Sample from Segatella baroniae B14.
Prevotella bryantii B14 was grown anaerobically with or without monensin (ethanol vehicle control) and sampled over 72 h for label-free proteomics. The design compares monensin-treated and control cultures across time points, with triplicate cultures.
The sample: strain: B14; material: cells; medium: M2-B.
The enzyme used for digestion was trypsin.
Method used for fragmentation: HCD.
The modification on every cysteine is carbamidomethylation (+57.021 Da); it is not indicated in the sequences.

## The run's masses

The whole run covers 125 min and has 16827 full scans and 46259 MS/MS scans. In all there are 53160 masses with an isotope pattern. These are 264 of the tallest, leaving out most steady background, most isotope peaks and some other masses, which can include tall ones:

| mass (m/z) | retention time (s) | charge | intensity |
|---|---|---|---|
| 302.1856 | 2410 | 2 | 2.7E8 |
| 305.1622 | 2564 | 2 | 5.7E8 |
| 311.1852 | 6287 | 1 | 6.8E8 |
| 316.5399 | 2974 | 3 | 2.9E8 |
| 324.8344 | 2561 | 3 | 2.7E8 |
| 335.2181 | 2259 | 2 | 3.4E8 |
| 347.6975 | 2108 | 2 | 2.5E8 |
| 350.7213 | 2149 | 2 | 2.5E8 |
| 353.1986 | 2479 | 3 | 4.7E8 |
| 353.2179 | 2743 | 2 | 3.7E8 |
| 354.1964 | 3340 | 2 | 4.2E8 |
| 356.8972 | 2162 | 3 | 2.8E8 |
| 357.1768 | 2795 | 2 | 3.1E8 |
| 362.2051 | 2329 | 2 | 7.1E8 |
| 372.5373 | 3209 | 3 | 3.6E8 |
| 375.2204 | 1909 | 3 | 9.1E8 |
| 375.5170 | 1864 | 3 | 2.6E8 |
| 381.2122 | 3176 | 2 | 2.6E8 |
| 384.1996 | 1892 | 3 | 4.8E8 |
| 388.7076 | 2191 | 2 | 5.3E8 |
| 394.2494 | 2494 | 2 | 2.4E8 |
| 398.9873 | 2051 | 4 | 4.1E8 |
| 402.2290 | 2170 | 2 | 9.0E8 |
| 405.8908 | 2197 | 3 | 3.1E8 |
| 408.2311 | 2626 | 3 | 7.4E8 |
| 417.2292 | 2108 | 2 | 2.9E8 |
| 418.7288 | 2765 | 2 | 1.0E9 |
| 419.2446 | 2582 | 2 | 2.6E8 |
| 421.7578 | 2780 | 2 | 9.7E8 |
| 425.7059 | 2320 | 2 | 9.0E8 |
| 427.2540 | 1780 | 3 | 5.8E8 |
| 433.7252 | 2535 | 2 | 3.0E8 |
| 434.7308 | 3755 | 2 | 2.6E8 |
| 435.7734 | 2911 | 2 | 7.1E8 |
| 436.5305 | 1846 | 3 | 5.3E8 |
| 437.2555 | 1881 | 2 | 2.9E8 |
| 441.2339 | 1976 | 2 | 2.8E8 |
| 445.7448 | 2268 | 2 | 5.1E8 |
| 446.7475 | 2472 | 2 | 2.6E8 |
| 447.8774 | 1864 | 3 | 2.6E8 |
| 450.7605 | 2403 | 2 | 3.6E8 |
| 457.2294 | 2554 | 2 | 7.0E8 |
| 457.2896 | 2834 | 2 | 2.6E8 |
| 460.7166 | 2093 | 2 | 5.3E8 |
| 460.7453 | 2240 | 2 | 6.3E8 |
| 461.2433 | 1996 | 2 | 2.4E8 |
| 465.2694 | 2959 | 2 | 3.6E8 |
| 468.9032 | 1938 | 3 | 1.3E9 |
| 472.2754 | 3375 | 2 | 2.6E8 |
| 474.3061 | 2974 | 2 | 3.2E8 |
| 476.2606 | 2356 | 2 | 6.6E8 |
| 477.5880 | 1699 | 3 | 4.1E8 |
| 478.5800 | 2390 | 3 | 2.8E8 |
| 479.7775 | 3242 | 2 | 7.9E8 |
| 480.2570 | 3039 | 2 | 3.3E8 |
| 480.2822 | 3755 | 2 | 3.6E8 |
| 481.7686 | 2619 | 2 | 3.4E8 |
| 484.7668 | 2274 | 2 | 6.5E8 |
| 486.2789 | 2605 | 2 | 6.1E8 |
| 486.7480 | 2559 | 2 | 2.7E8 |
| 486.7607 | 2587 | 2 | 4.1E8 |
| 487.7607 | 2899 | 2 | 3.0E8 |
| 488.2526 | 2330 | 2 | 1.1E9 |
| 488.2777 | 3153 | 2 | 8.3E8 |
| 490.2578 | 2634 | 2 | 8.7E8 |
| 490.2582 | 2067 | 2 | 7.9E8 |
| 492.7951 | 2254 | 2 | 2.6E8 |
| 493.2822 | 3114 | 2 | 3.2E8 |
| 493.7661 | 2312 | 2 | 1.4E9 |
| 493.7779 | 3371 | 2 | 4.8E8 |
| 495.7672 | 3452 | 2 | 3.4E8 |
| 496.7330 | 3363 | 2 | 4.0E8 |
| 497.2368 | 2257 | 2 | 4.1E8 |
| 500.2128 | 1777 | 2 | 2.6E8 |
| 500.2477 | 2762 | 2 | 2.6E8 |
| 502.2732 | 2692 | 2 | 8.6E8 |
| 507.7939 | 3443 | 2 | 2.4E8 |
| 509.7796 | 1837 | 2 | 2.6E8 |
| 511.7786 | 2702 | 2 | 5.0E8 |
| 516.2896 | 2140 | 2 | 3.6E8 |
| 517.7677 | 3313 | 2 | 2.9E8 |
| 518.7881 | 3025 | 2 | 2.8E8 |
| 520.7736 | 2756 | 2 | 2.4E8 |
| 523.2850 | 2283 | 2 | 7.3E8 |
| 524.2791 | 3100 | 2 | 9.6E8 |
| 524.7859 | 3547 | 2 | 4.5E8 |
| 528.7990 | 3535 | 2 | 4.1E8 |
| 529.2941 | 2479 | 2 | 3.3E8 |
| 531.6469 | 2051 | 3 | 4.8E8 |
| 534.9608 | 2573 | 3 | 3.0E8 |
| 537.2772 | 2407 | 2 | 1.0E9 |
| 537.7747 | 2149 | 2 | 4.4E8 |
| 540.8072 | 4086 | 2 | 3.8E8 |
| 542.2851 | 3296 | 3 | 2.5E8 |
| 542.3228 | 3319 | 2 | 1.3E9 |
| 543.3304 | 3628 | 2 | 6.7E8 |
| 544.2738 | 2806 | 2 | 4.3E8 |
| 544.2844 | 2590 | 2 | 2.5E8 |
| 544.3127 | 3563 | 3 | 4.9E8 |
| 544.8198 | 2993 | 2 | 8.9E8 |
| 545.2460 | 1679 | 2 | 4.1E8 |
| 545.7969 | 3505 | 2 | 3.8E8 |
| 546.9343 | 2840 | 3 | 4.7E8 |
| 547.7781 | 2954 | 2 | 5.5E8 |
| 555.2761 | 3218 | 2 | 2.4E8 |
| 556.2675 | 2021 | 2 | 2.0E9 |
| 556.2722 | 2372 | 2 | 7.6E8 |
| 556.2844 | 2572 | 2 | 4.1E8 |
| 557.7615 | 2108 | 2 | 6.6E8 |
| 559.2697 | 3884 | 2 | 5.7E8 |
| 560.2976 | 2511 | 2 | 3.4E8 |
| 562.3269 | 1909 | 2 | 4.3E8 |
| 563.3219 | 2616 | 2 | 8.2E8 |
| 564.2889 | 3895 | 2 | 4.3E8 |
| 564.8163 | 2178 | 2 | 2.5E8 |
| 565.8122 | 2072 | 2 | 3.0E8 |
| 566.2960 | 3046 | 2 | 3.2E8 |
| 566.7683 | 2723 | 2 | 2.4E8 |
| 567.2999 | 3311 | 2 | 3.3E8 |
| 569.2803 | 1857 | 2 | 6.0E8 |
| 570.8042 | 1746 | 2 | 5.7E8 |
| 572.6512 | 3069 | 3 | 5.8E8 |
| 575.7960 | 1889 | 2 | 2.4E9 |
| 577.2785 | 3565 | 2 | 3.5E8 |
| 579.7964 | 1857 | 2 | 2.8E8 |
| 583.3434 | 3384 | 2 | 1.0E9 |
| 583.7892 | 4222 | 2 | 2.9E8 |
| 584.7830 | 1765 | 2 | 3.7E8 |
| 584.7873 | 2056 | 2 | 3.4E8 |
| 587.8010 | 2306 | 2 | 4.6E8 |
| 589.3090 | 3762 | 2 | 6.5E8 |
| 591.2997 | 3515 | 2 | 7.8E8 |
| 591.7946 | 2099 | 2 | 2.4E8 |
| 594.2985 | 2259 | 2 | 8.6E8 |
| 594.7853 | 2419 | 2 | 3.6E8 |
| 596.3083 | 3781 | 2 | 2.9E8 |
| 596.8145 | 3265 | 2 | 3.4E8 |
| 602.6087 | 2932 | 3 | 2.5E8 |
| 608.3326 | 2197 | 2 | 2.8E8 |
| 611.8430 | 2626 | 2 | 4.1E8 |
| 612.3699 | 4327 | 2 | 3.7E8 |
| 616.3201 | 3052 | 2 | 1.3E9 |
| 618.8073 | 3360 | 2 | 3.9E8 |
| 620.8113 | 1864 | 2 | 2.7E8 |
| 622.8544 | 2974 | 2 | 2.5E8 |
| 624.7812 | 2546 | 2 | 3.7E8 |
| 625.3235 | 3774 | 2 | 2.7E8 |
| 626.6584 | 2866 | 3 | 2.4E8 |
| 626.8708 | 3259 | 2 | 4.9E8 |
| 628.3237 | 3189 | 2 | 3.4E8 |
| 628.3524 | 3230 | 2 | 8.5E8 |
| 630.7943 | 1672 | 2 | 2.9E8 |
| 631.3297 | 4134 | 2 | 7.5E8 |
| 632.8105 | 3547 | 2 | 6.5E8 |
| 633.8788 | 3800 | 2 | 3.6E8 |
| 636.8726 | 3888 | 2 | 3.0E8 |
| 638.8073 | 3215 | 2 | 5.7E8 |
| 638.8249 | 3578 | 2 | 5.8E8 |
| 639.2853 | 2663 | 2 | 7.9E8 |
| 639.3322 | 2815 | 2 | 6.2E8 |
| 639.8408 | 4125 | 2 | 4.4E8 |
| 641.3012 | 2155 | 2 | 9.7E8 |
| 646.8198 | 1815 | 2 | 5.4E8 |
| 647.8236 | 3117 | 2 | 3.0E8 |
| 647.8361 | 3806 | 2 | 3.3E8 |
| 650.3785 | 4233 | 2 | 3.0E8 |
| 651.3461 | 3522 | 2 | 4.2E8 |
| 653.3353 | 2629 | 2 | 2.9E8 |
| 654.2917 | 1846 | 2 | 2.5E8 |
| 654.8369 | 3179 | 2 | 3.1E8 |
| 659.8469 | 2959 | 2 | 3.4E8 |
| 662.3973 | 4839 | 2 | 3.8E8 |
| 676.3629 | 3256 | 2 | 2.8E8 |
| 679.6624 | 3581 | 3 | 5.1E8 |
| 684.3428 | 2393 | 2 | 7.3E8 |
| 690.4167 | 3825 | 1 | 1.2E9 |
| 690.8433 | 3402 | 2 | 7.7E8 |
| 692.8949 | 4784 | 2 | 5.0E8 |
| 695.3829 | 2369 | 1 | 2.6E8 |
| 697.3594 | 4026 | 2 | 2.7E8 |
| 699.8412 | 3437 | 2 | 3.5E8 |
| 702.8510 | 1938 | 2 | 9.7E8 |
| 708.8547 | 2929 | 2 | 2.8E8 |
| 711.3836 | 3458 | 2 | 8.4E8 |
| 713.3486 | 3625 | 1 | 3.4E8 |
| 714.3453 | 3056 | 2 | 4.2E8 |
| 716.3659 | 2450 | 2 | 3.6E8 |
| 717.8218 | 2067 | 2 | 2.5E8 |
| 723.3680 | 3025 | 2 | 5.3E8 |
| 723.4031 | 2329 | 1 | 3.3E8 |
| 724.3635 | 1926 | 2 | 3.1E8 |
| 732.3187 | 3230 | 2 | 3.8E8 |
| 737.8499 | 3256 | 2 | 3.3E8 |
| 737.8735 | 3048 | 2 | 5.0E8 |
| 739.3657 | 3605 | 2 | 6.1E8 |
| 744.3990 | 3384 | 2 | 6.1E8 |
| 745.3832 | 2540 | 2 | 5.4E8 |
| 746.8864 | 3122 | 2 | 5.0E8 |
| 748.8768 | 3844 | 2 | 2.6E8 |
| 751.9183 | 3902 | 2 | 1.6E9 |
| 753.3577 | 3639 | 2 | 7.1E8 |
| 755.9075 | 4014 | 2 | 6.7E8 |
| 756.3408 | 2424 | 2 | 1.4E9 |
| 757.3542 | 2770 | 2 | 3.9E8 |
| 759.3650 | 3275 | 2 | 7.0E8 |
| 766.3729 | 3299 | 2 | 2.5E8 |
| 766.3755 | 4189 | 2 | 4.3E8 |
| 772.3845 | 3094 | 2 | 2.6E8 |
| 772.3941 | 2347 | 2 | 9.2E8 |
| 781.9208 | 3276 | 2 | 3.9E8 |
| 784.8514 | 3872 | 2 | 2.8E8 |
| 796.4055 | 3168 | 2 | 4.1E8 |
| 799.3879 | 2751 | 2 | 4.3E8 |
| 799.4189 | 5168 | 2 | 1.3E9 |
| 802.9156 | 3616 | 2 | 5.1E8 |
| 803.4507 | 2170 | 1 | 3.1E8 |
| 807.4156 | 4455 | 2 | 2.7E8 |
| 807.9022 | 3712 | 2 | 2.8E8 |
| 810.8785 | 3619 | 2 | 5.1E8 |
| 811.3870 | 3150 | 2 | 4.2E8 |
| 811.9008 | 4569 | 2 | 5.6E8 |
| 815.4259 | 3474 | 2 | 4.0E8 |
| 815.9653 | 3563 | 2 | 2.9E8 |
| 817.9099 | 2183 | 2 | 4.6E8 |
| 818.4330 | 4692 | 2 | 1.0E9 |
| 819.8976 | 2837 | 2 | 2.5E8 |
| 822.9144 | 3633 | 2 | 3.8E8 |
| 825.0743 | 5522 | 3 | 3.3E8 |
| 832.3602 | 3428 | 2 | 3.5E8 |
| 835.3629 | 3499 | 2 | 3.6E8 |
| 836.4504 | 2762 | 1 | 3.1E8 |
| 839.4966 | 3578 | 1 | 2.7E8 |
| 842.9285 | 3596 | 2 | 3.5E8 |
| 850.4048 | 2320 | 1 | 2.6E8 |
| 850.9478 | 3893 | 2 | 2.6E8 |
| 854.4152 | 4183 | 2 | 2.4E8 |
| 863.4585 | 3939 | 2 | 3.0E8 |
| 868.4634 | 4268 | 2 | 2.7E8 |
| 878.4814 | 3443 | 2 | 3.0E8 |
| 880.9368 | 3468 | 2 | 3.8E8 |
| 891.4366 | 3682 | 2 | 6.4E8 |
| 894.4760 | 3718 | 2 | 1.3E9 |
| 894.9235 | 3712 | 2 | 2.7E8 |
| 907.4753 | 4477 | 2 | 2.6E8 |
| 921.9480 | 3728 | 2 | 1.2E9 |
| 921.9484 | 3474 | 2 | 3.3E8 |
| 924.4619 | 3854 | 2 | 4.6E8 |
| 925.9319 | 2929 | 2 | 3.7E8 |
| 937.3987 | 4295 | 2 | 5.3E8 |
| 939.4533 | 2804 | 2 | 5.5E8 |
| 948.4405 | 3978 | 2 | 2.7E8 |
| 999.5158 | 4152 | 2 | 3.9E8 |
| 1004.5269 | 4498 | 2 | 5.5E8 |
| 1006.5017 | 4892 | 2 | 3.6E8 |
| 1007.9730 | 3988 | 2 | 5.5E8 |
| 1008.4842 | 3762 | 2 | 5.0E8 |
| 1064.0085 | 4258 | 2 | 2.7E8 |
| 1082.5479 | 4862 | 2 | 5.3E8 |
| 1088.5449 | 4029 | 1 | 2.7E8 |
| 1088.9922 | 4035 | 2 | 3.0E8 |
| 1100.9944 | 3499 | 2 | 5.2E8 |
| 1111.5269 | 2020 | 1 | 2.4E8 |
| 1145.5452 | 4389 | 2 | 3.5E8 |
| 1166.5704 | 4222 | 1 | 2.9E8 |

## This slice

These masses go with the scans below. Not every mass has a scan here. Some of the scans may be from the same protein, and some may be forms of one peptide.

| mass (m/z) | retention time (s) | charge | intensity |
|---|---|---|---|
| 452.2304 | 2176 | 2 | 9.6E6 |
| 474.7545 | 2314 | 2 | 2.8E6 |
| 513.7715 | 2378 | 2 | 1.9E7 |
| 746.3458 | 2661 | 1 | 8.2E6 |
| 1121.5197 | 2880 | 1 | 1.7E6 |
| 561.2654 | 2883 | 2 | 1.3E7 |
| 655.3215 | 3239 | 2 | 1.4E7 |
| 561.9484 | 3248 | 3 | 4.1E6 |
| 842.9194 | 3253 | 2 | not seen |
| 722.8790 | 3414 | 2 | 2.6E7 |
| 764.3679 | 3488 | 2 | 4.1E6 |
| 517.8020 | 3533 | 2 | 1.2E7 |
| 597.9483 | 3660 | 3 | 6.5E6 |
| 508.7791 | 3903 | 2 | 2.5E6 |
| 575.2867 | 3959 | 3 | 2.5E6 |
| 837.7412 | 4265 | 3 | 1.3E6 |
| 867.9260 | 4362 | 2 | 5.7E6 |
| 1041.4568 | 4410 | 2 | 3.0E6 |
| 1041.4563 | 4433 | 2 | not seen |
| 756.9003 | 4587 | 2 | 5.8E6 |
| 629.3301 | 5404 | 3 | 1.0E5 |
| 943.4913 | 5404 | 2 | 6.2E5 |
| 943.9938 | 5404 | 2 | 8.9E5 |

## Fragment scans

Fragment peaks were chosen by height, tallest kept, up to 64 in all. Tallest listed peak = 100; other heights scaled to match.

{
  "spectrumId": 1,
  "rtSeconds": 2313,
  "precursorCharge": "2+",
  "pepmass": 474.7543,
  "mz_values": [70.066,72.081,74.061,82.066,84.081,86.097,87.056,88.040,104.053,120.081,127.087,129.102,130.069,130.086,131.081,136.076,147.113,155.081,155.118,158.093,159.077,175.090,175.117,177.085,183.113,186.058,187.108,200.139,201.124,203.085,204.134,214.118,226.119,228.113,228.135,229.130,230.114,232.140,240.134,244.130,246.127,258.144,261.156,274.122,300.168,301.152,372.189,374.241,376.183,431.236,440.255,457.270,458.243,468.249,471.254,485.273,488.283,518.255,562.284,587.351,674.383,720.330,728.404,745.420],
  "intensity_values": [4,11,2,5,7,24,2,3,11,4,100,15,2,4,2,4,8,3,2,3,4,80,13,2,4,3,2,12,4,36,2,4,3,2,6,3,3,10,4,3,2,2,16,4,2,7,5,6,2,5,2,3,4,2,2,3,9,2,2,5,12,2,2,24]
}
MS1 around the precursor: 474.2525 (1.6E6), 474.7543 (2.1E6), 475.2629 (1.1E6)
Assignment: AMASVNLNK as its M+1 isotope (confidence 99%)
Protein: Tetratricopeptide repeat protein (PBR_1362, D8DUN9, Segatella baroniae)
Matched peaks: 175.090: a2, 203.085: b2, 745.420: y7, 86.097: imm. L/I, 261.156: y2, 129.102: y1-18, 200.139: internal-NL-28, 674.383: y6, 104.053: imm. M, 72.081: imm. V, 488.283: y4, 147.113: y1, 301.152: internal-SVN, 84.081: imm. K-17, 228.135: internal-NL, 374.241: y3, 587.351: y5, 372.189: internal-ASVN, 274.122: b3, 130.086: y1-17, 159.077: internal-AS, 240.134: internal-ASV-18, 214.118: internal-VN, 244.130: y2-17, 87.056: imm. N, 471.254: y4-17, 187.108: internal-SV, 246.127: a3, 131.081: internal-AS-28, 258.144: internal-ASV

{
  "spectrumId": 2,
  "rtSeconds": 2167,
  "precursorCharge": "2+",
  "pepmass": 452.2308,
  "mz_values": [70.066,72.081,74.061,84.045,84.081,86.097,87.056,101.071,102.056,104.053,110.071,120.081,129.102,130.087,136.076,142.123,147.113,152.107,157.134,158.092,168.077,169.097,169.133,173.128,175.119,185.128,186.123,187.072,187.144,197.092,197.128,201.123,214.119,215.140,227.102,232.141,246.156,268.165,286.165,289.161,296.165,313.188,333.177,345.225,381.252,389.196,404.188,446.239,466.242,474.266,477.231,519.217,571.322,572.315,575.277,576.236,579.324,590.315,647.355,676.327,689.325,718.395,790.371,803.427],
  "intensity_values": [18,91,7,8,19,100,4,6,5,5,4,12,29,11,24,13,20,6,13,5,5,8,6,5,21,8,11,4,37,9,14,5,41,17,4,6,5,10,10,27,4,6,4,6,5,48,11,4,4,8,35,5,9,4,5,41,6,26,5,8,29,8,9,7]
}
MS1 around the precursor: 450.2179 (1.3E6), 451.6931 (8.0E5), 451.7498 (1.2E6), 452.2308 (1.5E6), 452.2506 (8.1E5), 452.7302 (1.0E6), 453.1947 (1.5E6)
Assignment: LTLGDDNR (confidence 99%)
Protein: Tetratricopeptide repeat protein (PBR_1362, D8DUN9, Segatella baroniae)
Matched peaks: 86.097: imm. L/I, 576.236: y5, 187.144: a2, 689.325: y6, 289.161: y2, 175.119: y1, 215.140: b2, 197.128: b2-18, 404.188: y3, 790.371: y7, 74.061: imm. T, 519.217: y4, 158.092: y1-17, 87.056: imm. N

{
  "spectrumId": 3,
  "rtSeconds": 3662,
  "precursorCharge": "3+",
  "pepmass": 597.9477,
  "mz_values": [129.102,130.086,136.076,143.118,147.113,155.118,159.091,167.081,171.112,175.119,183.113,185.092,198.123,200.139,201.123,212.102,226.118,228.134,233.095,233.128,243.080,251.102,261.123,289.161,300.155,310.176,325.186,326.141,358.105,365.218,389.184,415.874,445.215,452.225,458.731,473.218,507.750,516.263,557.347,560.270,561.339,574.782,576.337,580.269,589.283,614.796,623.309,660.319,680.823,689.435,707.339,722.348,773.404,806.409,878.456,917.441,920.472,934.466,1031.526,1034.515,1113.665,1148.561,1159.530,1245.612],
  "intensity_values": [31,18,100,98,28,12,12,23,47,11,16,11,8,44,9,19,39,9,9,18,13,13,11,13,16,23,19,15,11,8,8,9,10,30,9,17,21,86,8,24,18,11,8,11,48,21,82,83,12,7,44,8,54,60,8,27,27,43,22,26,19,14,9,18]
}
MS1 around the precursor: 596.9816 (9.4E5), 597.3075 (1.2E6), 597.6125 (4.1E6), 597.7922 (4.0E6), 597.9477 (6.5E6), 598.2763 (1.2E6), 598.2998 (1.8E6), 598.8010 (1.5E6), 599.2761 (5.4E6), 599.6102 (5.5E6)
Assignment: AVEMDPNNFIAHYNR as its M+1 isotope (confidence 99%)
Protein: Tetratricopeptide repeat protein (PBR_1362, D8DUN9, Segatella baroniae)
Matched peaks: 136.076: imm. Y, 143.118: a2, 660.319: y5, 623.309: y10^2, 773.404: y6, 589.283: y4, 171.112: b2, 452.225: y3, 920.472: y7, 1034.515: y8, 614.796: y10-17^2, 212.102: internal-PN, 1245.612: y10, 300.155: b3, 1148.561: y9, 289.161: y2, 680.823: y11^2, 574.782: y9^2, 175.119: y1

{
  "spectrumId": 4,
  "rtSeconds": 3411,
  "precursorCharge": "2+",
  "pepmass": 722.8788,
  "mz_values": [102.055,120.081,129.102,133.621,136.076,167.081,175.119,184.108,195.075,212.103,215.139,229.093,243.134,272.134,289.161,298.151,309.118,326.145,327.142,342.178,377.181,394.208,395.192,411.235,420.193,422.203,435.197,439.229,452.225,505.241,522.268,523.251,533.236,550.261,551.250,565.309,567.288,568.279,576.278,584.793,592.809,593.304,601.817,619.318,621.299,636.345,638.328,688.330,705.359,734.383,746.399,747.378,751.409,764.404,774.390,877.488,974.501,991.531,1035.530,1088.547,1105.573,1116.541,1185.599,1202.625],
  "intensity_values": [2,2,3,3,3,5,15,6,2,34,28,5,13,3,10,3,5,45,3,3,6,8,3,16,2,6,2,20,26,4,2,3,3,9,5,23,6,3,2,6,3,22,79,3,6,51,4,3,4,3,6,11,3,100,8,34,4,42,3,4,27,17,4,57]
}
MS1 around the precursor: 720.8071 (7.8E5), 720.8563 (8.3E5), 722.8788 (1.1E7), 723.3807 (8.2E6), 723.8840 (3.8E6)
Assignment: LEPNNIQALYNR (confidence 99%)
Protein: Tetratricopeptide repeat protein (PBR_1362, D8DUN9, Segatella baroniae)
Matched peaks: 764.404: y6, 601.817: y10^2, 1202.625: y10, 636.345: y5, 326.145: internal-PNN, 991.531: y8, 212.103: internal-PN, 877.488: y7, 215.139: a2, 1105.573: y9, 452.225: y3, 565.309: y4, 593.304: y10-17^2, 439.229: internal-PNNI, 175.119: y1, 243.134: b2, 747.378: y6-17, 289.161: y2, 550.261: b5-18, 567.288: internal-PNNIQ, 184.108: internal-PN-28, 551.250: b5-17, 229.093: internal-NN, 1185.599: y10-17, 974.501: y8-17, 1088.547: y9-17, 638.328: internal-PNNIQA, 136.076: imm. Y, 342.178: internal-NNI, 272.134: y2-17, 619.318: y5-17, 102.055: imm. E, 435.197: y3-17

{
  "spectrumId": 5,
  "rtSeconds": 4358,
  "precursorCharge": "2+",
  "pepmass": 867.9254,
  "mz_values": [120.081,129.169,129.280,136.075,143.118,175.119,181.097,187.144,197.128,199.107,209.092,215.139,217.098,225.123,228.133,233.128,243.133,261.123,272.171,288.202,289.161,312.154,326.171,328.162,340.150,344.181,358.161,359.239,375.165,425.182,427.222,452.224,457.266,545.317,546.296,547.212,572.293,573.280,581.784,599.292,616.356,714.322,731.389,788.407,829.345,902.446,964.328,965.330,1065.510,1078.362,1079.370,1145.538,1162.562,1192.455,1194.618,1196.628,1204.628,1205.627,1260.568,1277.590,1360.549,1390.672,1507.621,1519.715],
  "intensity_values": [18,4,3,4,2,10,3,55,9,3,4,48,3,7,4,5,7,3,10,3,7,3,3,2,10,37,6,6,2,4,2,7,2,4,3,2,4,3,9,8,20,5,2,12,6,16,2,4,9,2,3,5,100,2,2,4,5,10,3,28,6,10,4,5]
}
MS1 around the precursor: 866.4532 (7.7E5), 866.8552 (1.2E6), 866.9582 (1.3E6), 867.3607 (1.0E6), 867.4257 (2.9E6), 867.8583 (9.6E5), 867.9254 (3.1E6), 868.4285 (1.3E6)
Assignment: TLEIDPYNGDAWAIR as its M+1 isotope (confidence 99%)
Protein: Tetratricopeptide repeat protein (PBR_1362, D8DUN9, Segatella baroniae)
Matched peaks: 1162.562: y10, 187.144: a2, 215.139: b2, 344.181: b3, 1277.590: y11, 616.356: y5, 902.446: y8, 788.407: y7, 1390.672: y12, 340.150: internal-EID-18, 175.119: y1, 581.784: y10^2, 1065.510: y9, 197.128: b2-18, 225.123: internal-LE-18, 243.133: internal-LE, 358.161: internal-EID, 359.239: y3, 1519.715: y13, 233.128: internal-PY-28, 1145.538: y10-17, 545.317: y4, 136.075: imm. Y, 572.293: b5, 326.171: b3-18, 1260.568: y11-17, 288.202: y2, 261.123: internal-PY, 457.266: b4, 375.165: internal-PYN, 731.389: y6, 547.212: internal-PYNGD

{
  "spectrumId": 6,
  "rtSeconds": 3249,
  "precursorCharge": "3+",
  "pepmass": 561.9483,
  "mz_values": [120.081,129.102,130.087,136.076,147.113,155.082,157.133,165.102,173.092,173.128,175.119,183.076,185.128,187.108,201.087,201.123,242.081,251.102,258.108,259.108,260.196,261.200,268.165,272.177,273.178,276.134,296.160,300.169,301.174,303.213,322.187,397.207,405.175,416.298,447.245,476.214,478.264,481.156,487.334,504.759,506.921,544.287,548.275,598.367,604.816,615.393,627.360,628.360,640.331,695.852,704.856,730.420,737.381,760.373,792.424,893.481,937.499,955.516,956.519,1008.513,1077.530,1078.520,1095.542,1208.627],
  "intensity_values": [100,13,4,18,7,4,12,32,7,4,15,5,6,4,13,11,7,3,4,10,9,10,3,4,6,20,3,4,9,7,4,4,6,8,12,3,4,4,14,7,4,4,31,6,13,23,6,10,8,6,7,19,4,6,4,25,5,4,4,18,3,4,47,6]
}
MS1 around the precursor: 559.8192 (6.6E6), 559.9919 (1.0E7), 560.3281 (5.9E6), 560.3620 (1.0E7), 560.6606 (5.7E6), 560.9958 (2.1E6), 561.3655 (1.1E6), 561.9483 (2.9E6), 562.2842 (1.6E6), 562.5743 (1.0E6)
Assignment: FQEAISDYDQALKR (confidence 99%)
Protein: Tetratricopeptide repeat protein (PBR_1362, D8DUN9, Segatella baroniae)
Matched peaks: 120.081: imm. F, 1095.542: y9, 548.275: y9^2, 893.481: y7, 615.393: y5, 276.134: b2, 730.420: y6, 1008.513: y8, 136.076: imm. Y, 175.119: y1, 487.334: y4, 201.087: internal-EA, 604.816: y10^2, 157.133: internal-AI-28, 447.245: y7^2, 201.123: internal-IS, 259.108: b2-17, 416.298: y3, 640.331: y11^2, 704.856: y12^2, 504.759: y8^2, 303.213: y2, 173.092: internal-EA-28, 760.373: y13-17^2, 185.128: internal-AI, 695.852: y12-18^2, 405.175: b3, 1208.627: y10, 598.367: y5-17, 183.076: internal-EA-18, 173.128: internal-IS-28, 258.108: internal-QE, 1078.520: y9-17, 481.156: internal-SDYD, 1077.530: y9-18, 476.214: b4

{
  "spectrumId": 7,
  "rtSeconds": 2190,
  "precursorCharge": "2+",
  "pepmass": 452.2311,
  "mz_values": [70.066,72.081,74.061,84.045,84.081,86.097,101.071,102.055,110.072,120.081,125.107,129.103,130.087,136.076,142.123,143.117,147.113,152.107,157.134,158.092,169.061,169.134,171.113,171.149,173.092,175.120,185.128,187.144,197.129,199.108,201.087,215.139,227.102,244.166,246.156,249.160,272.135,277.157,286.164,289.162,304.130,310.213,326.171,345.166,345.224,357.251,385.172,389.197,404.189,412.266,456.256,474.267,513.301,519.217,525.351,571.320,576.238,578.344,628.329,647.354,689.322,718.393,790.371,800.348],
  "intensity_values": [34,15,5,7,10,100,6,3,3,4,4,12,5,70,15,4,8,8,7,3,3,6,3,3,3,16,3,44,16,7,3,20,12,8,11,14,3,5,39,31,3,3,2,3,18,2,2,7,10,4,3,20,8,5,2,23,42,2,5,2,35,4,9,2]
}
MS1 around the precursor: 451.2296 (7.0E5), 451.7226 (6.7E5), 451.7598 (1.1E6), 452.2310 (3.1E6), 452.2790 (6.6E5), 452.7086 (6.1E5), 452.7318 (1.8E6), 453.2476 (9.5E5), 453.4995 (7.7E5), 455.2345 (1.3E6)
Same precursor as scan 2 and at about the same time. The peaks in common include scan 2's b2, y1, y2, y3, y4, y5, y6 and y7.
Assignment: LTLGDDNR (confidence 99%)
Protein: Tetratricopeptide repeat protein (PBR_1362, D8DUN9, Segatella baroniae)
Matched peaks: 86.097: imm. L/I, 187.144: a2, 576.238: y5, 689.322: y6, 289.162: y2, 215.139: b2, 197.129: b2-18, 175.120: y1, 404.189: y3, 790.371: y7, 519.217: y4, 74.061: imm. T, 143.117: internal-LG-28, 272.135: y2-17, 158.092: y1-17, 171.113: internal-LG, 310.213: b3-18, 345.166: y6^2

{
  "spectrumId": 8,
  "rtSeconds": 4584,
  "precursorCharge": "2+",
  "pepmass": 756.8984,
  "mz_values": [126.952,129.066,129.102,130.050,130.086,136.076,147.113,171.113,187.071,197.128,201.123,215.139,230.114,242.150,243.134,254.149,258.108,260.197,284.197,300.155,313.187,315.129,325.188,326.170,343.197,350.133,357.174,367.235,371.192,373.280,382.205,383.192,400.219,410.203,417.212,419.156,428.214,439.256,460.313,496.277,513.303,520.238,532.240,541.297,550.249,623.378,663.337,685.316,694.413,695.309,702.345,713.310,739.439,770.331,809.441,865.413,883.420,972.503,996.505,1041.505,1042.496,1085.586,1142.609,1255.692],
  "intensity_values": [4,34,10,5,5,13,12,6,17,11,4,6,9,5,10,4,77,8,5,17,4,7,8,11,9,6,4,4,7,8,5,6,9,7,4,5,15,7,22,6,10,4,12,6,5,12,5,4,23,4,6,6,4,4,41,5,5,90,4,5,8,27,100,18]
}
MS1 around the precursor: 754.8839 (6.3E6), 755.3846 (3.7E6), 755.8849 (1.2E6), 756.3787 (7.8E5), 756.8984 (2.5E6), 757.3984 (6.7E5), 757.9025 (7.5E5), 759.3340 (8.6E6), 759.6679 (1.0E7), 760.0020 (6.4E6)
Assignment: AGELGLYDAYSLIK (confidence 99%)
Protein: Tetratricopeptide repeat protein (PBR_1362, D8DUN9, Segatella baroniae)
Matched peaks: 1142.609: y10, 972.503: y8, 258.108: b3, 809.441: y7, 129.066: b2, 1085.586: y9, 694.413: y6, 460.313: y4, 1255.692: y11, 187.071: internal-GE, 300.155: internal-GEL, 428.214: b5, 136.076: imm. Y, 623.378: y5, 147.113: y1, 243.134: internal-EL, 513.303: a6, 129.102: y1-18, 230.114: a3, 400.219: a5, 343.197: a4, 260.197: y2, 373.280: y3, 371.192: b4, 410.203: b5-18, 171.113: internal-LG, 350.133: internal-YDA, 541.297: b6, 215.139: internal-EL-28, 130.086: y1-17, 284.197: internal-LGL, 357.174: internal-GELG, 201.123: internal-SL

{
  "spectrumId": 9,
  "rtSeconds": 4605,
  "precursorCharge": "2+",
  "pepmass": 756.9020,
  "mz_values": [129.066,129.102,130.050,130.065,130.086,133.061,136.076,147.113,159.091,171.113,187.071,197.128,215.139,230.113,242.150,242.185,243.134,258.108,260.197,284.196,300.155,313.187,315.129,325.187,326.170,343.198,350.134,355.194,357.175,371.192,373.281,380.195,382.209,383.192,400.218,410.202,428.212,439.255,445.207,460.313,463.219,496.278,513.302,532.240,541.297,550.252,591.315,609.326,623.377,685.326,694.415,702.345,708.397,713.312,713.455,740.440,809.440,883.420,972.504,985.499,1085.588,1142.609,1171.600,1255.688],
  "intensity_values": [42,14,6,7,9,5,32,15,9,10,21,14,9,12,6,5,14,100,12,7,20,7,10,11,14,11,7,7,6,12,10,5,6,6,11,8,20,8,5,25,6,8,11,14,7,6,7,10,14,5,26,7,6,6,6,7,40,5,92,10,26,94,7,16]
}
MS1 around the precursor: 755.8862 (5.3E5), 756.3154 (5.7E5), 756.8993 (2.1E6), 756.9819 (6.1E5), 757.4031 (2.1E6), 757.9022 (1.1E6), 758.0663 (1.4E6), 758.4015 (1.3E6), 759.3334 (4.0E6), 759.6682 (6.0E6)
Same precursor as scan 8 and at about the same time. The peaks in common include scan 8's y4, y5, y6, y7, y8, y9, y10 and y11.
Assignment: AGELGLYDAYSLIK (confidence 99%)
Protein: Tetratricopeptide repeat protein (PBR_1362, D8DUN9, Segatella baroniae)
Matched peaks: 258.108: b3, 1142.609: y10, 972.504: y8, 129.066: b2, 809.440: y7, 136.076: imm. Y, 694.415: y6, 1085.588: y9, 460.313: y4, 187.071: internal-GE, 428.212: b5, 300.155: internal-GEL, 1255.688: y11, 147.113: y1, 623.377: y5, 243.134: internal-EL, 129.102: y1-18, 260.197: y2, 371.192: b4, 230.113: a3, 343.198: a4, 400.218: a5, 513.302: a6, 171.113: internal-LG, 373.281: y3, 215.139: internal-EL-28, 130.086: y1-17, 410.202: b5-18, 541.297: b6, 350.134: internal-YDA, 284.196: internal-LGL, 357.175: internal-GELG, 463.219: internal-LYDA, 242.185: y2-18

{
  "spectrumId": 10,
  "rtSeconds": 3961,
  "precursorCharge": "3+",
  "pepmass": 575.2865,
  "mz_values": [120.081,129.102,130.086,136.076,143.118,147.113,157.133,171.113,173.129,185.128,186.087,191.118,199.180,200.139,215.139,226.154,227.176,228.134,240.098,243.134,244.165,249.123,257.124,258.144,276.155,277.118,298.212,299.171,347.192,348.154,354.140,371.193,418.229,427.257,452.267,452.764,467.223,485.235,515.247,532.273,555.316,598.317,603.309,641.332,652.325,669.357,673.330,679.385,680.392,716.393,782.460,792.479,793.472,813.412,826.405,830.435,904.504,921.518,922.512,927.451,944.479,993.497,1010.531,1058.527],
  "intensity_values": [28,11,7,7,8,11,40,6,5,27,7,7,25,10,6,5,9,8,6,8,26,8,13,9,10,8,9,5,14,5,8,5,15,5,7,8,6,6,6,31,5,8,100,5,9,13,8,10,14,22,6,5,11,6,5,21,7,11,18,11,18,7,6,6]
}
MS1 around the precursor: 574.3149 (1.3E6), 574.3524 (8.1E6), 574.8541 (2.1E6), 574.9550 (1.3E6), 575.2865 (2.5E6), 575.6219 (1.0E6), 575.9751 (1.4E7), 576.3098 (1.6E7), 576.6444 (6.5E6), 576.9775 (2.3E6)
Assignment: VAFEAFSNAIHYEPK as its M+1 isotope (confidence 85%) / something unlisted (confidence 15%)
Protein: Tetratricopeptide repeat protein (PBR_1362, D8DUN9, Segatella baroniae)
Matched peaks: 120.081: imm. F, 244.165: y2, 129.102: y1-18, 147.113: y1, 143.118: a2, 673.330: y5, 136.076: imm. Y, 130.086: y1-17, 1058.527: y9, 171.113: b2, 226.154: y2-18, 348.154: internal-AFE, 299.171: internal-NAI

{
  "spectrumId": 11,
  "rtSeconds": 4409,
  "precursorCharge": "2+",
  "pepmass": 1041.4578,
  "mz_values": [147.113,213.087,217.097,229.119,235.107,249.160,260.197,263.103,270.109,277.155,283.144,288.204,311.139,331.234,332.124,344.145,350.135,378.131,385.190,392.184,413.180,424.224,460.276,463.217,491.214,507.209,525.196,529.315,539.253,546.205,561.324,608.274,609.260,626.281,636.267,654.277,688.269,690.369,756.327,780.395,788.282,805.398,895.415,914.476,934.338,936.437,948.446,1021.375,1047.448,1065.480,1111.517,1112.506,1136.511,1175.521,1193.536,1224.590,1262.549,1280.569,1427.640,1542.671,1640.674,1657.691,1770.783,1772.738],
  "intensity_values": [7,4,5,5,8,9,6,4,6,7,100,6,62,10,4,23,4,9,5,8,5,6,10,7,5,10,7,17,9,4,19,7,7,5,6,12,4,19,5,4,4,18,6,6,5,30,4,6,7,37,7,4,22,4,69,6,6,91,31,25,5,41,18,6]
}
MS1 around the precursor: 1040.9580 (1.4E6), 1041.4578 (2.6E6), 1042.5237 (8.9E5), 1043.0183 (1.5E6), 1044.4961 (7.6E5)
Assignment: FYLDDFSGAEMDETEAIK as its M+1 isotope (confidence 99%)
Protein: Tetratricopeptide repeat protein (PBR_1362, D8DUN9, Segatella baroniae)
Matched peaks: 283.144: a2, 1280.569: y12, 1193.536: y11, 311.139: b2, 1657.691: y15, 1065.480: y9, 1427.640: y13, 936.437: y8, 1542.671: y14, 344.145: internal-LDD, 1136.511: y10, 561.324: y5, 690.369: y6, 805.398: y7, 1770.783: y16, 654.277: b5, 331.234: y3, 507.209: internal-YLDD, 460.276: y4, 378.131: internal-DDF, 539.253: b4, 249.160: internal-YL-28, 392.184: internal-YLD, 235.107: internal-FS, 147.113: y1, 277.155: internal-YL, 260.197: y2, 1262.549: y12-18, 636.267: b5-18, 424.224: b3, 491.214: internal-LDDF, 217.097: internal-FS-18, 626.281: a5, 229.119: internal-LD, 1640.674: y15-17, 263.103: internal-DF, 332.124: internal-DFS-18, 350.135: internal-DFS, 1175.521: y11-18

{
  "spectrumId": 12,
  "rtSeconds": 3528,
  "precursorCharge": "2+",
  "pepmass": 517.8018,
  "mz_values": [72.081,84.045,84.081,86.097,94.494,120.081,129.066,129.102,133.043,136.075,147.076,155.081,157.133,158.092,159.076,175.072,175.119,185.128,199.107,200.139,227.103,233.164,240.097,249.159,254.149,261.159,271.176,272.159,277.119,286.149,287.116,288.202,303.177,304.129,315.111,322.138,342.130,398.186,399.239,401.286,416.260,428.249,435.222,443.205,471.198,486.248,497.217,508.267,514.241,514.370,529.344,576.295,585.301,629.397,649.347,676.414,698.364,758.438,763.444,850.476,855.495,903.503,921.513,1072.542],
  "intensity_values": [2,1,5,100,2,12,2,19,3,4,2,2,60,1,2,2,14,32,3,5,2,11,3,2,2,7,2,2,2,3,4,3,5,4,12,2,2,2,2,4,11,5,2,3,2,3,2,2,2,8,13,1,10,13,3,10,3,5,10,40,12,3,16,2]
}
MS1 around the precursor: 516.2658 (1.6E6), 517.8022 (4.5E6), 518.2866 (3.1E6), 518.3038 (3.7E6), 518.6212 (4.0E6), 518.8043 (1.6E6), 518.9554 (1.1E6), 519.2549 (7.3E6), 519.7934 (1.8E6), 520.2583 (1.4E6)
Assignment: IASSFLLQR (confidence 99%)
Protein: Tetratricopeptide repeat protein (PBR_1362, D8DUN9, Segatella baroniae)
Matched peaks: 86.097: imm. L/I, 157.133: a2, 850.476: y7, 185.128: b2, 921.513: y8, 175.119: y1, 529.344: y4, 120.081: imm. F, 233.164: internal-FL-28, 416.260: y3, 676.414: y5, 763.444: y6, 261.159: internal-FL, 303.177: y2, 304.129: internal-SSF-18, 286.149: y2-17, 903.503: y8-18, 272.159: b3, 322.138: internal-SSF, 147.076: internal-SS-28, 254.149: b3-18, 159.076: internal-AS, 435.222: internal-SSFL, 175.072: internal-SS, 84.045: imm. Q-17, 158.092: y1-17

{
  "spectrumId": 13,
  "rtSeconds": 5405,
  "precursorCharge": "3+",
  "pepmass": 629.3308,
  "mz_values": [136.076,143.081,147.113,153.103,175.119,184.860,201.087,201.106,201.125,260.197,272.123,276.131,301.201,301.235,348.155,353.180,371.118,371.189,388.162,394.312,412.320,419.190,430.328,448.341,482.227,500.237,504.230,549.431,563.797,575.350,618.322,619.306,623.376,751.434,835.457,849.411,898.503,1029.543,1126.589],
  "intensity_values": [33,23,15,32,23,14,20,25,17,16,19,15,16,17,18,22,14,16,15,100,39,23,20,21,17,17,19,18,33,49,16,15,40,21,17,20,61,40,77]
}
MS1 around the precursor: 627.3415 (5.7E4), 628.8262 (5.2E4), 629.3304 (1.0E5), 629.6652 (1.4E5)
Assignment: EVAAEFLPMFQLSYLK (confidence 99%)
Protein: Tetratricopeptide repeat protein (PBR_1362, D8DUN9, Segatella baroniae)
Matched peaks: 1126.589: y9, 898.503: y7, 1029.543: y8, 623.376: y5, 563.797: y9^2, 136.076: imm. Y, 143.081: internal-AA, 419.190: internal-AAEF, 353.180: b4-18, 751.434: y6, 201.087: internal-AE, 272.123: internal-AAE, 504.230: internal-PMFQ, 348.155: internal-AEF, 201.125: a2, 500.237: b5, 482.227: b5-18, 260.197: y2, 371.189: b4, 147.113: y1

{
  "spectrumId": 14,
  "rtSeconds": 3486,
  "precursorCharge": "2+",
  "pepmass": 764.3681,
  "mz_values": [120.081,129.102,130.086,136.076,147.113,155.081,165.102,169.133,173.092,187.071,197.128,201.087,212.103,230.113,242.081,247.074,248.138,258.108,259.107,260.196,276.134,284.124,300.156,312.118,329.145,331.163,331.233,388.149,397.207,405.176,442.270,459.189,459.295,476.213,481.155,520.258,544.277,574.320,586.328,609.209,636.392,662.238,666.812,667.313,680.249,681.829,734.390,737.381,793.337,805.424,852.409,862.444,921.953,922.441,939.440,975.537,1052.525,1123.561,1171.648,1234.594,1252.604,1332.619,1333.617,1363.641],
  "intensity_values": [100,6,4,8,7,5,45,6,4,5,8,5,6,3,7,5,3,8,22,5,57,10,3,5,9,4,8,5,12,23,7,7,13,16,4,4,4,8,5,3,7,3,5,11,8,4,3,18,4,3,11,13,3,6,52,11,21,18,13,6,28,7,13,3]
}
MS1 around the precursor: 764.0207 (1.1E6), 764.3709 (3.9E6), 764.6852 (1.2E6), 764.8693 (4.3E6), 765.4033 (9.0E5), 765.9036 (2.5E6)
Against scan 6, this peptide measures about 156.10 Da lighter. Recurring here: scan 6's b2, b3 and b4. Shifted by that mass: that scan's y2 to 147.113 (y1 here), y3 to 260.196 (y2 here), y4 to 331.233 (y3 here), y5 to 459.295 (y4 here), y6 to 574.320 (y5 here).
Assignment: FQEAISDYDQALK (confidence 99%)
Protein: Tetratricopeptide repeat protein (PBR_1362, D8DUN9, Segatella baroniae)
Matched peaks: 120.081: imm. F, 276.134: b2, 939.440: y8, 1252.604: y11, 405.176: b3, 259.107: b2-17, 1052.525: y9, 1123.561: y10, 737.381: y6, 476.213: b4, 459.295: y4, 852.409: y7, 329.145: internal-QEA, 331.233: y3, 574.320: y5, 258.108: internal-QE, 136.076: imm. Y, 147.113: y1, 459.189: b4-17, 129.102: y1-18, 1234.594: y11-18, 388.149: b3-17, 201.087: internal-EA, 260.196: y2, 173.092: internal-EA-28, 481.155: internal-SDYD, 681.829: y12-18^2, 130.086: y1-17, 248.138: a2, 230.113: internal-QE-28

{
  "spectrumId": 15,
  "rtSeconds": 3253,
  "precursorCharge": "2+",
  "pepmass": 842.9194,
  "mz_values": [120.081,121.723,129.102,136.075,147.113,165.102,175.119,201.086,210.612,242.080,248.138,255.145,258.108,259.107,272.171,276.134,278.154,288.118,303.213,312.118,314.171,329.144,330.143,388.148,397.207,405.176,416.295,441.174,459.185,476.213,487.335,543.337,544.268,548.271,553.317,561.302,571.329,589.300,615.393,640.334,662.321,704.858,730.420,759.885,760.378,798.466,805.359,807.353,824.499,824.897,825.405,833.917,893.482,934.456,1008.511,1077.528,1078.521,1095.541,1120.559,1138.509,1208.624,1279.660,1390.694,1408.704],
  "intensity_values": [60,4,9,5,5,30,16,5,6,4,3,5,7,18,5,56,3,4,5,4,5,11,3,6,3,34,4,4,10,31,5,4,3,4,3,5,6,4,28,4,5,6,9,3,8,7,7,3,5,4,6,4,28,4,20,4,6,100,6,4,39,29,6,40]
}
Assignment: FQEAISDYDQALKR as its M+1 isotope (confidence 99%)
Protein: Tetratricopeptide repeat protein (PBR_1362, D8DUN9, Segatella baroniae)
Matched peaks: 1095.541: y9, 120.081: imm. F, 276.134: b2, 1408.704: y12, 1208.624: y10, 405.176: b3, 476.213: b4, 1279.660: y11, 615.393: y5, 893.482: y7, 1008.511: y8, 259.107: b2-17, 175.119: y1, 329.144: internal-QEA, 459.185: b4-17, 730.420: y6, 760.378: y13-17^2, 258.108: internal-QE, 1390.694: y12-18, 388.148: b3-17, 1078.521: y9-17, 704.858: y12^2, 136.075: imm. Y, 487.335: y4, 201.086: internal-EA, 314.171: internal-EAI, 561.302: a5, 303.213: y2, 640.334: y11^2, 416.295: y3, 1077.528: y9-18, 589.300: b5, 548.271: y9^2, 759.885: y13-18^2, 248.138: a2

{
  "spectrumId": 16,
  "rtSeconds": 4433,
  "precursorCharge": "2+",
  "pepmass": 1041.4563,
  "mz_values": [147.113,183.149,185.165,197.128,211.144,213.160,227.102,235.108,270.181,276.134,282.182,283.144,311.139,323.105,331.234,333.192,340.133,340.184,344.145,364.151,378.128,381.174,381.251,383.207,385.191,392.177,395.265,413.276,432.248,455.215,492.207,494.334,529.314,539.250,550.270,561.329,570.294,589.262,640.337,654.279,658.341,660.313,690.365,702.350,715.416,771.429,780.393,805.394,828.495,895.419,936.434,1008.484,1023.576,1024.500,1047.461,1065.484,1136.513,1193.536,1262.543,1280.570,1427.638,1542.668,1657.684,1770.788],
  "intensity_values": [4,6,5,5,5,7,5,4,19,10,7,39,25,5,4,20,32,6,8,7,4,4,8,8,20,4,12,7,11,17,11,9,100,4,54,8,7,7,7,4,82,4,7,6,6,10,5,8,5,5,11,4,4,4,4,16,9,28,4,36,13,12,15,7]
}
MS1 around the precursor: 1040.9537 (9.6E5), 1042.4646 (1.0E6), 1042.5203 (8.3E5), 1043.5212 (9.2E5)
Assignment: FYLDDFSGAEMDETEAIK as its M+1 isotope (confidence 99%)
Protein: Tetratricopeptide repeat protein (PBR_1362, D8DUN9, Segatella baroniae)
Matched peaks: 283.144: a2, 1280.570: y12, 1193.536: y11, 311.139: b2, 1065.484: y9, 1657.684: y15, 1427.638: y13, 1542.668: y14, 936.434: y8, 1136.513: y10, 805.394: y7, 344.145: internal-LDD, 561.329: y5, 1770.788: y16, 690.365: y6, 378.128: internal-DDF, 654.279: b5, 147.113: y1, 539.250: b4, 1047.461: y9-18, 331.234: y3

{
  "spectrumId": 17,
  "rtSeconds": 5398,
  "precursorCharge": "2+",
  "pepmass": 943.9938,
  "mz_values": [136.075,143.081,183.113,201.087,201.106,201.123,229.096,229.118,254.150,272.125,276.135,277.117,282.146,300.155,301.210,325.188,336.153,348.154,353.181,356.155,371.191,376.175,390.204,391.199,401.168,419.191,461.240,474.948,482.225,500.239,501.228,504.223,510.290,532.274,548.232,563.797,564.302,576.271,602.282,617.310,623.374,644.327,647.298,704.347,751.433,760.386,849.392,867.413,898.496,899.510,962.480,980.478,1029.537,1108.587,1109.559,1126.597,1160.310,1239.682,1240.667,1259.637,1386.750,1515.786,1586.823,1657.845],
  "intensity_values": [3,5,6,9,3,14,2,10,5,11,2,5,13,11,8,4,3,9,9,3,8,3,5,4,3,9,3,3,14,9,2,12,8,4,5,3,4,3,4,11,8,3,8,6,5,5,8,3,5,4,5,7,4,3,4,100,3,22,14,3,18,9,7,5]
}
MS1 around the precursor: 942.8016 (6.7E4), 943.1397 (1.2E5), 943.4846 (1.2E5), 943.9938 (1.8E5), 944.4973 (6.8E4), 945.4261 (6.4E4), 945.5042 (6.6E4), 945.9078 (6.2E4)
Assignment: EVAAEFLPMFQLSYLK as its M+1 isotope (confidence 99%)
Protein: Tetratricopeptide repeat protein (PBR_1362, D8DUN9, Segatella baroniae)
Matched peaks: 1126.597: y9, 1239.682: y10, 1386.750: y11, 201.123: a2, 482.225: b5-18, 282.146: b3-18, 504.223: internal-PMFQ, 272.125: internal-AAE, 300.155: b3, 617.310: internal-PMFQL, 229.118: b2, 201.087: internal-AE, 348.154: internal-AEF, 353.181: b4-18, 1515.786: y12, 500.239: b5, 419.191: internal-AAEF, 371.191: b4, 647.298: b6, 623.374: y5, 510.290: y4, 1586.823: y13, 390.204: internal-EFL, 143.081: internal-AA, 898.496: y7, 751.433: y6, 1657.845: y14, 277.117: internal-EF, 760.386: b7, 1029.537: y8, 1109.559: y9-17, 564.302: y9^2 isotope, 461.240: internal-AEFL, 1108.587: y9-18, 136.075: imm. Y, 563.797: y9^2, 276.135: internal-FQ

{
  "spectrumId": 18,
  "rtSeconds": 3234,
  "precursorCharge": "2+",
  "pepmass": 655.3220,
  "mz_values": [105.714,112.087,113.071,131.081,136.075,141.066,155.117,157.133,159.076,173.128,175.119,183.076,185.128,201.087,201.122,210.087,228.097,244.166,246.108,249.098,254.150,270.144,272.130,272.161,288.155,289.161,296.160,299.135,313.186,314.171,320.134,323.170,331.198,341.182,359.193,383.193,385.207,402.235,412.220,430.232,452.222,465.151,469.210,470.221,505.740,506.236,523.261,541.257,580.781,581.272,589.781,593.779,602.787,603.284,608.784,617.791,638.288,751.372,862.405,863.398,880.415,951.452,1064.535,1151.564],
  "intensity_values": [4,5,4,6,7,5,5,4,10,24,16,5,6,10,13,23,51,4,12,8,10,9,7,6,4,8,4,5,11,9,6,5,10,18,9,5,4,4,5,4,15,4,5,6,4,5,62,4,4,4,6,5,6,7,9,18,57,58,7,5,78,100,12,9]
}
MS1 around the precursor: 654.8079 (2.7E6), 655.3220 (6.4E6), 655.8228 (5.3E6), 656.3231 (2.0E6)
Assignment: ASSLAELDAYNR (confidence 99%)
Protein: Tetratricopeptide repeat protein (PBR_1362, D8DUN9, Segatella baroniae)
Matched peaks: 951.452: y8, 880.415: y7, 523.261: y4, 751.372: y6, 638.288: y5, 228.097: b3-18, 173.128: internal-SL-28, 341.182: b4-18, 175.119: y1, 452.222: y3, 201.122: internal-SL, 1064.535: y9, 246.108: b3, 331.198: a4, 159.076: b2, 201.087: internal-AE, 254.150: internal-SLA-18, 359.193: b4, 1151.564: y10, 270.144: internal-SSL-18, 314.171: internal-LAE, 289.161: y2, 136.075: imm. Y, 862.405: y7-18, 131.081: a2, 272.161: internal-SLA, 185.128: internal-LA, 183.076: internal-AE-18, 412.220: b5-18, 112.087: imm. R-17, 506.236: y4-17, 141.066: b2-18, 288.155: internal-SSL, 430.232: b5, 541.257: b6-18, 402.235: a5, 157.133: internal-LA-28, 296.160: internal-LAE-18

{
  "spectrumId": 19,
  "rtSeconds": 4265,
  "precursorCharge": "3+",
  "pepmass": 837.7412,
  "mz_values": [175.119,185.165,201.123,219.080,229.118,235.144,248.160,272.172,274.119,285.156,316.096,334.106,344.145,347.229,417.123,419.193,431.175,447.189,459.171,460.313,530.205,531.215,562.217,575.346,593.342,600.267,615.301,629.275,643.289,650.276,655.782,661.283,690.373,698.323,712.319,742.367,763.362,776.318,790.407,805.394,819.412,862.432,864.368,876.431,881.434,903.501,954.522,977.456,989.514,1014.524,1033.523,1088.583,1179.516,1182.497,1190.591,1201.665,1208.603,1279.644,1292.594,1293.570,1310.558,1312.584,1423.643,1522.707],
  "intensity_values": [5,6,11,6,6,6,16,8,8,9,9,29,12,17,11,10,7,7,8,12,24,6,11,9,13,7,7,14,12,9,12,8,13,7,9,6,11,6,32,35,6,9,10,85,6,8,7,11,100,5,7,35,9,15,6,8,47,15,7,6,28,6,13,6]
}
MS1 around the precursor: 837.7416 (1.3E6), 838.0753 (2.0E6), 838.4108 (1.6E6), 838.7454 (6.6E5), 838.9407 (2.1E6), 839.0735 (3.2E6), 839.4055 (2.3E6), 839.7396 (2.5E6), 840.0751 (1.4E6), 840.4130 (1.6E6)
Assignment: MSDIDVDKYDQLVIADDDIVTK (confidence 99%)
Protein: Tetratricopeptide repeat protein (PBR_1362, D8DUN9, Segatella baroniae)
Matched peaks: 989.514: y9, 876.431: y8, 1088.583: y10, 805.394: y7, 334.106: b3, 1310.558: b11, 347.229: y3, 248.160: y2, 1182.497: b10, 1423.643: b12, 690.373: y6, 344.145: internal-DID, 460.313: y4, 655.782: b11^2, 417.123: internal-ADDD, 562.217: b5, 201.123: internal-VT, 419.193: a4, 712.319: b12^2, 575.346: y5, 316.096: b3-18, 459.171: internal-DDDI, 661.283: b6, 1201.665: y11, 431.175: internal-SDID, 447.189: b4, 229.118: internal-DI, 776.318: b7, 1522.707: b13, 1190.591: y21^2, 219.080: b2

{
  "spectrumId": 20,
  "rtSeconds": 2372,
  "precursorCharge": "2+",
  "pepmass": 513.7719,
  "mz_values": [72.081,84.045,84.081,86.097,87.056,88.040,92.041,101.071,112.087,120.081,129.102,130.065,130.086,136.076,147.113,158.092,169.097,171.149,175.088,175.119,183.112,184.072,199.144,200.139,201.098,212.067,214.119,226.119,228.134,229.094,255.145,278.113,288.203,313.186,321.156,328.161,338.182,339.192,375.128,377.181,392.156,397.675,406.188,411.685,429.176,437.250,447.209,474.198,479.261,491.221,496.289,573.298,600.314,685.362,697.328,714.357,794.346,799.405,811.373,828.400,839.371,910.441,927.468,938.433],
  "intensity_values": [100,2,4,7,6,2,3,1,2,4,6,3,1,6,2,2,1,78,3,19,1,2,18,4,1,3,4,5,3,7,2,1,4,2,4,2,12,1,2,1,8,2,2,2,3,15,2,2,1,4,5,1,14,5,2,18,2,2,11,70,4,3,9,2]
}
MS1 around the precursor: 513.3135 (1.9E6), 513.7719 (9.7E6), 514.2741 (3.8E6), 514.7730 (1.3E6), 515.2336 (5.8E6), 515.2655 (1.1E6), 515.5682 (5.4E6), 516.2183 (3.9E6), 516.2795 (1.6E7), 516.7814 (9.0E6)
Assignment: VVNNYVYR (confidence 99%)
Protein: Tetratricopeptide repeat protein (PBR_1362, D8DUN9, Segatella baroniae)
Matched peaks: 72.081: imm. V, 171.149: a2, 828.400: y6, 175.119: y1, 714.357: y5, 199.144: b2, 437.250: y3, 600.314: y4, 338.182: y2, 811.373: y6-17, 927.468: y7, 392.156: internal-NNY, 229.094: internal-NN, 136.076: imm. Y, 87.056: imm. N, 321.156: y2-17, 214.119: internal-VN, 491.221: internal-VNNY, 910.441: y7-17, 313.186: b3, 697.328: y5-17, 158.092: y1-17, 406.188: y6-17^2, 328.161: internal-VNN, 112.087: imm. R-17, 278.113: internal-NY, 201.098: internal-NN-28, 377.181: internal-NYV

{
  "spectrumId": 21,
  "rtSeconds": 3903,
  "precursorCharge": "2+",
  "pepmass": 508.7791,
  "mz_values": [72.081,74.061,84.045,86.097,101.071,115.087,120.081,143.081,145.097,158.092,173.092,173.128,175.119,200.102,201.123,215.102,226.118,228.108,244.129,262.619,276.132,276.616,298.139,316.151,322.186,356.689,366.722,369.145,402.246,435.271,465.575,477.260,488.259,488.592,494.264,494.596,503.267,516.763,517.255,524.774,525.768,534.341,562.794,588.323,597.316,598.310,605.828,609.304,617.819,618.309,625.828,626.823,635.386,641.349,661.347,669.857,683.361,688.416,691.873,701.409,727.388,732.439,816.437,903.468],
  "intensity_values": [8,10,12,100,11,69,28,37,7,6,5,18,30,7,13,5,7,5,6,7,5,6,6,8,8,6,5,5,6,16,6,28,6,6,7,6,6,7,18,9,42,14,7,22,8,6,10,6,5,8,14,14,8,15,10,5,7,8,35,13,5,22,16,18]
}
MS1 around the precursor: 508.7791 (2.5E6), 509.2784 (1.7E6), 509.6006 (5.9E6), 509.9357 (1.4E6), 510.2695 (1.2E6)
Assignment: ISDIWNLR (confidence 99%)
Protein: Tetratricopeptide repeat protein (PBR_1362, D8DUN9, Segatella baroniae)
Matched peaks: 86.097: imm. L/I, 175.119: y1, 588.323: y4, 173.128: a2, 903.468: y7, 816.437: y6, 701.409: y5, 201.123: b2, 316.151: b3, 402.246: y3, 158.092: y1-17, 298.139: b3-18

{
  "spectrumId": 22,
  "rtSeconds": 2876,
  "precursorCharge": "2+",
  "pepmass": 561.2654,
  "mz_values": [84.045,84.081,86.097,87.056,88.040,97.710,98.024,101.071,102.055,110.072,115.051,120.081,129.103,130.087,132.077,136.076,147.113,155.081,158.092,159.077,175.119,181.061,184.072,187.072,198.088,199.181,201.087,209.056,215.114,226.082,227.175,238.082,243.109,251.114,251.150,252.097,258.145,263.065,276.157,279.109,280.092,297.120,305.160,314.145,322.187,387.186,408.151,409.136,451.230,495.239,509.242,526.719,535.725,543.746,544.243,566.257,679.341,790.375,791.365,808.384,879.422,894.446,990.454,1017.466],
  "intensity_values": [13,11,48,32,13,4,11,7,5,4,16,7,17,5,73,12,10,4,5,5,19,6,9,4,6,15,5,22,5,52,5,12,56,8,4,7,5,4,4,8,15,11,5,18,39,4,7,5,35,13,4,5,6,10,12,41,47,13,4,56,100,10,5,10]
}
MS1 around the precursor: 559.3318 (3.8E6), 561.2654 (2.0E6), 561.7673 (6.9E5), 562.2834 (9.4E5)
Assignment: NQAELDEFR (confidence 99%)
Protein: Tetratricopeptide repeat protein (PBR_1362, D8DUN9, Segatella baroniae)
Matched peaks: 879.422: y7, 808.384: y6, 243.109: b2, 226.082: b2-17, 86.097: imm. L/I, 679.341: y5, 566.257: y4, 322.187: y2, 451.230: y3, 87.056: a1, 175.119: y1, 314.145: b3, 790.375: y6-18, 88.040: imm. D, 84.045: imm. E-18, 495.239: y8-18^2, 297.120: b3-17, 101.071: imm. Q, 120.081: imm. F, 215.114: a2, 201.087: internal-AE, 990.454: y8-17, 102.055: imm. E, 305.160: y2-17, 158.092: y1-17, 791.365: y6-17

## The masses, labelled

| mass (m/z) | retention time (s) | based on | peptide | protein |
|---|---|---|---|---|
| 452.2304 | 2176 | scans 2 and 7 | LTLGDDNR | Tetratricopeptide repeat protein (D8DUN9) |
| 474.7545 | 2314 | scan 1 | AMASVNLNK as its M+1 isotope | Tetratricopeptide repeat protein (D8DUN9) |
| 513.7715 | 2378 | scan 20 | VVNNYVYR | Tetratricopeptide repeat protein (D8DUN9) |
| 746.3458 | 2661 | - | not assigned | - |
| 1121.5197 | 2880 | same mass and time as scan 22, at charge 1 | NQAELDEFR | Tetratricopeptide repeat protein (D8DUN9) |
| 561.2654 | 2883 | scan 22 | NQAELDEFR | Tetratricopeptide repeat protein (D8DUN9) |
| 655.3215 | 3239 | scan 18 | ASSLAELDAYNR | Tetratricopeptide repeat protein (D8DUN9) |
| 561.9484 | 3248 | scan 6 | FQEAISDYDQALKR | Tetratricopeptide repeat protein (D8DUN9) |
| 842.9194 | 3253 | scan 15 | FQEAISDYDQALKR as its M+1 isotope | Tetratricopeptide repeat protein (D8DUN9) |
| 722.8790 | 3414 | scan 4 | LEPNNIQALYNR | Tetratricopeptide repeat protein (D8DUN9) |
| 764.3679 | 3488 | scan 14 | FQEAISDYDQALK | Tetratricopeptide repeat protein (D8DUN9) |
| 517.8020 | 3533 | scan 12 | IASSFLLQR | Tetratricopeptide repeat protein (D8DUN9) |
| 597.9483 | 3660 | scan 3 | AVEMDPNNFIAHYNR as its M+1 isotope | Tetratricopeptide repeat protein (D8DUN9) |
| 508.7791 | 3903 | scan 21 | ISDIWNLR | Tetratricopeptide repeat protein (D8DUN9) |
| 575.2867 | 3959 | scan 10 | VAFEAFSNAIHYEPK as its M+1 isotope | Tetratricopeptide repeat protein (D8DUN9) |
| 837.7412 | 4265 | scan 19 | MSDIDVDKYDQLVIADDDIVTK | Tetratricopeptide repeat protein (D8DUN9) |
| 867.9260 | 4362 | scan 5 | TLEIDPYNGDAWAIR as its M+1 isotope | Tetratricopeptide repeat protein (D8DUN9) |
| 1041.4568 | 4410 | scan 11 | FYLDDFSGAEMDETEAIK as its M+1 isotope | Tetratricopeptide repeat protein (D8DUN9) |
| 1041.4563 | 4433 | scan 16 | FYLDDFSGAEMDETEAIK as its M+1 isotope | Tetratricopeptide repeat protein (D8DUN9) |
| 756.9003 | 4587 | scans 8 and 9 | AGELGLYDAYSLIK | Tetratricopeptide repeat protein (D8DUN9) |
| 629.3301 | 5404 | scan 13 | EVAAEFLPMFQLSYLK | Tetratricopeptide repeat protein (D8DUN9) |
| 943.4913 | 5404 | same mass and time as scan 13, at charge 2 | EVAAEFLPMFQLSYLK | Tetratricopeptide repeat protein (D8DUN9) |
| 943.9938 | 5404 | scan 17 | EVAAEFLPMFQLSYLK as its M+1 isotope | Tetratricopeptide repeat protein (D8DUN9) |

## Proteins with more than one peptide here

- Scans 1, 2, 3, 4, 5, 6, 7, 8, 9, 10, 11, 12, 13, 14, 15, 16, 17, 18, 19, 20, 21 and 22: 17 peptides of Tetratricopeptide repeat protein (PBR_1362, D8DUN9, Segatella baroniae). These scans cover residues 68-85, 90-97, 107-120, 185-199, 211-242, 253-267, 272-279, 290-301, 346-354, 381-402, 418-433, 497-505, 540-551 and 639-652 of its 666 residues.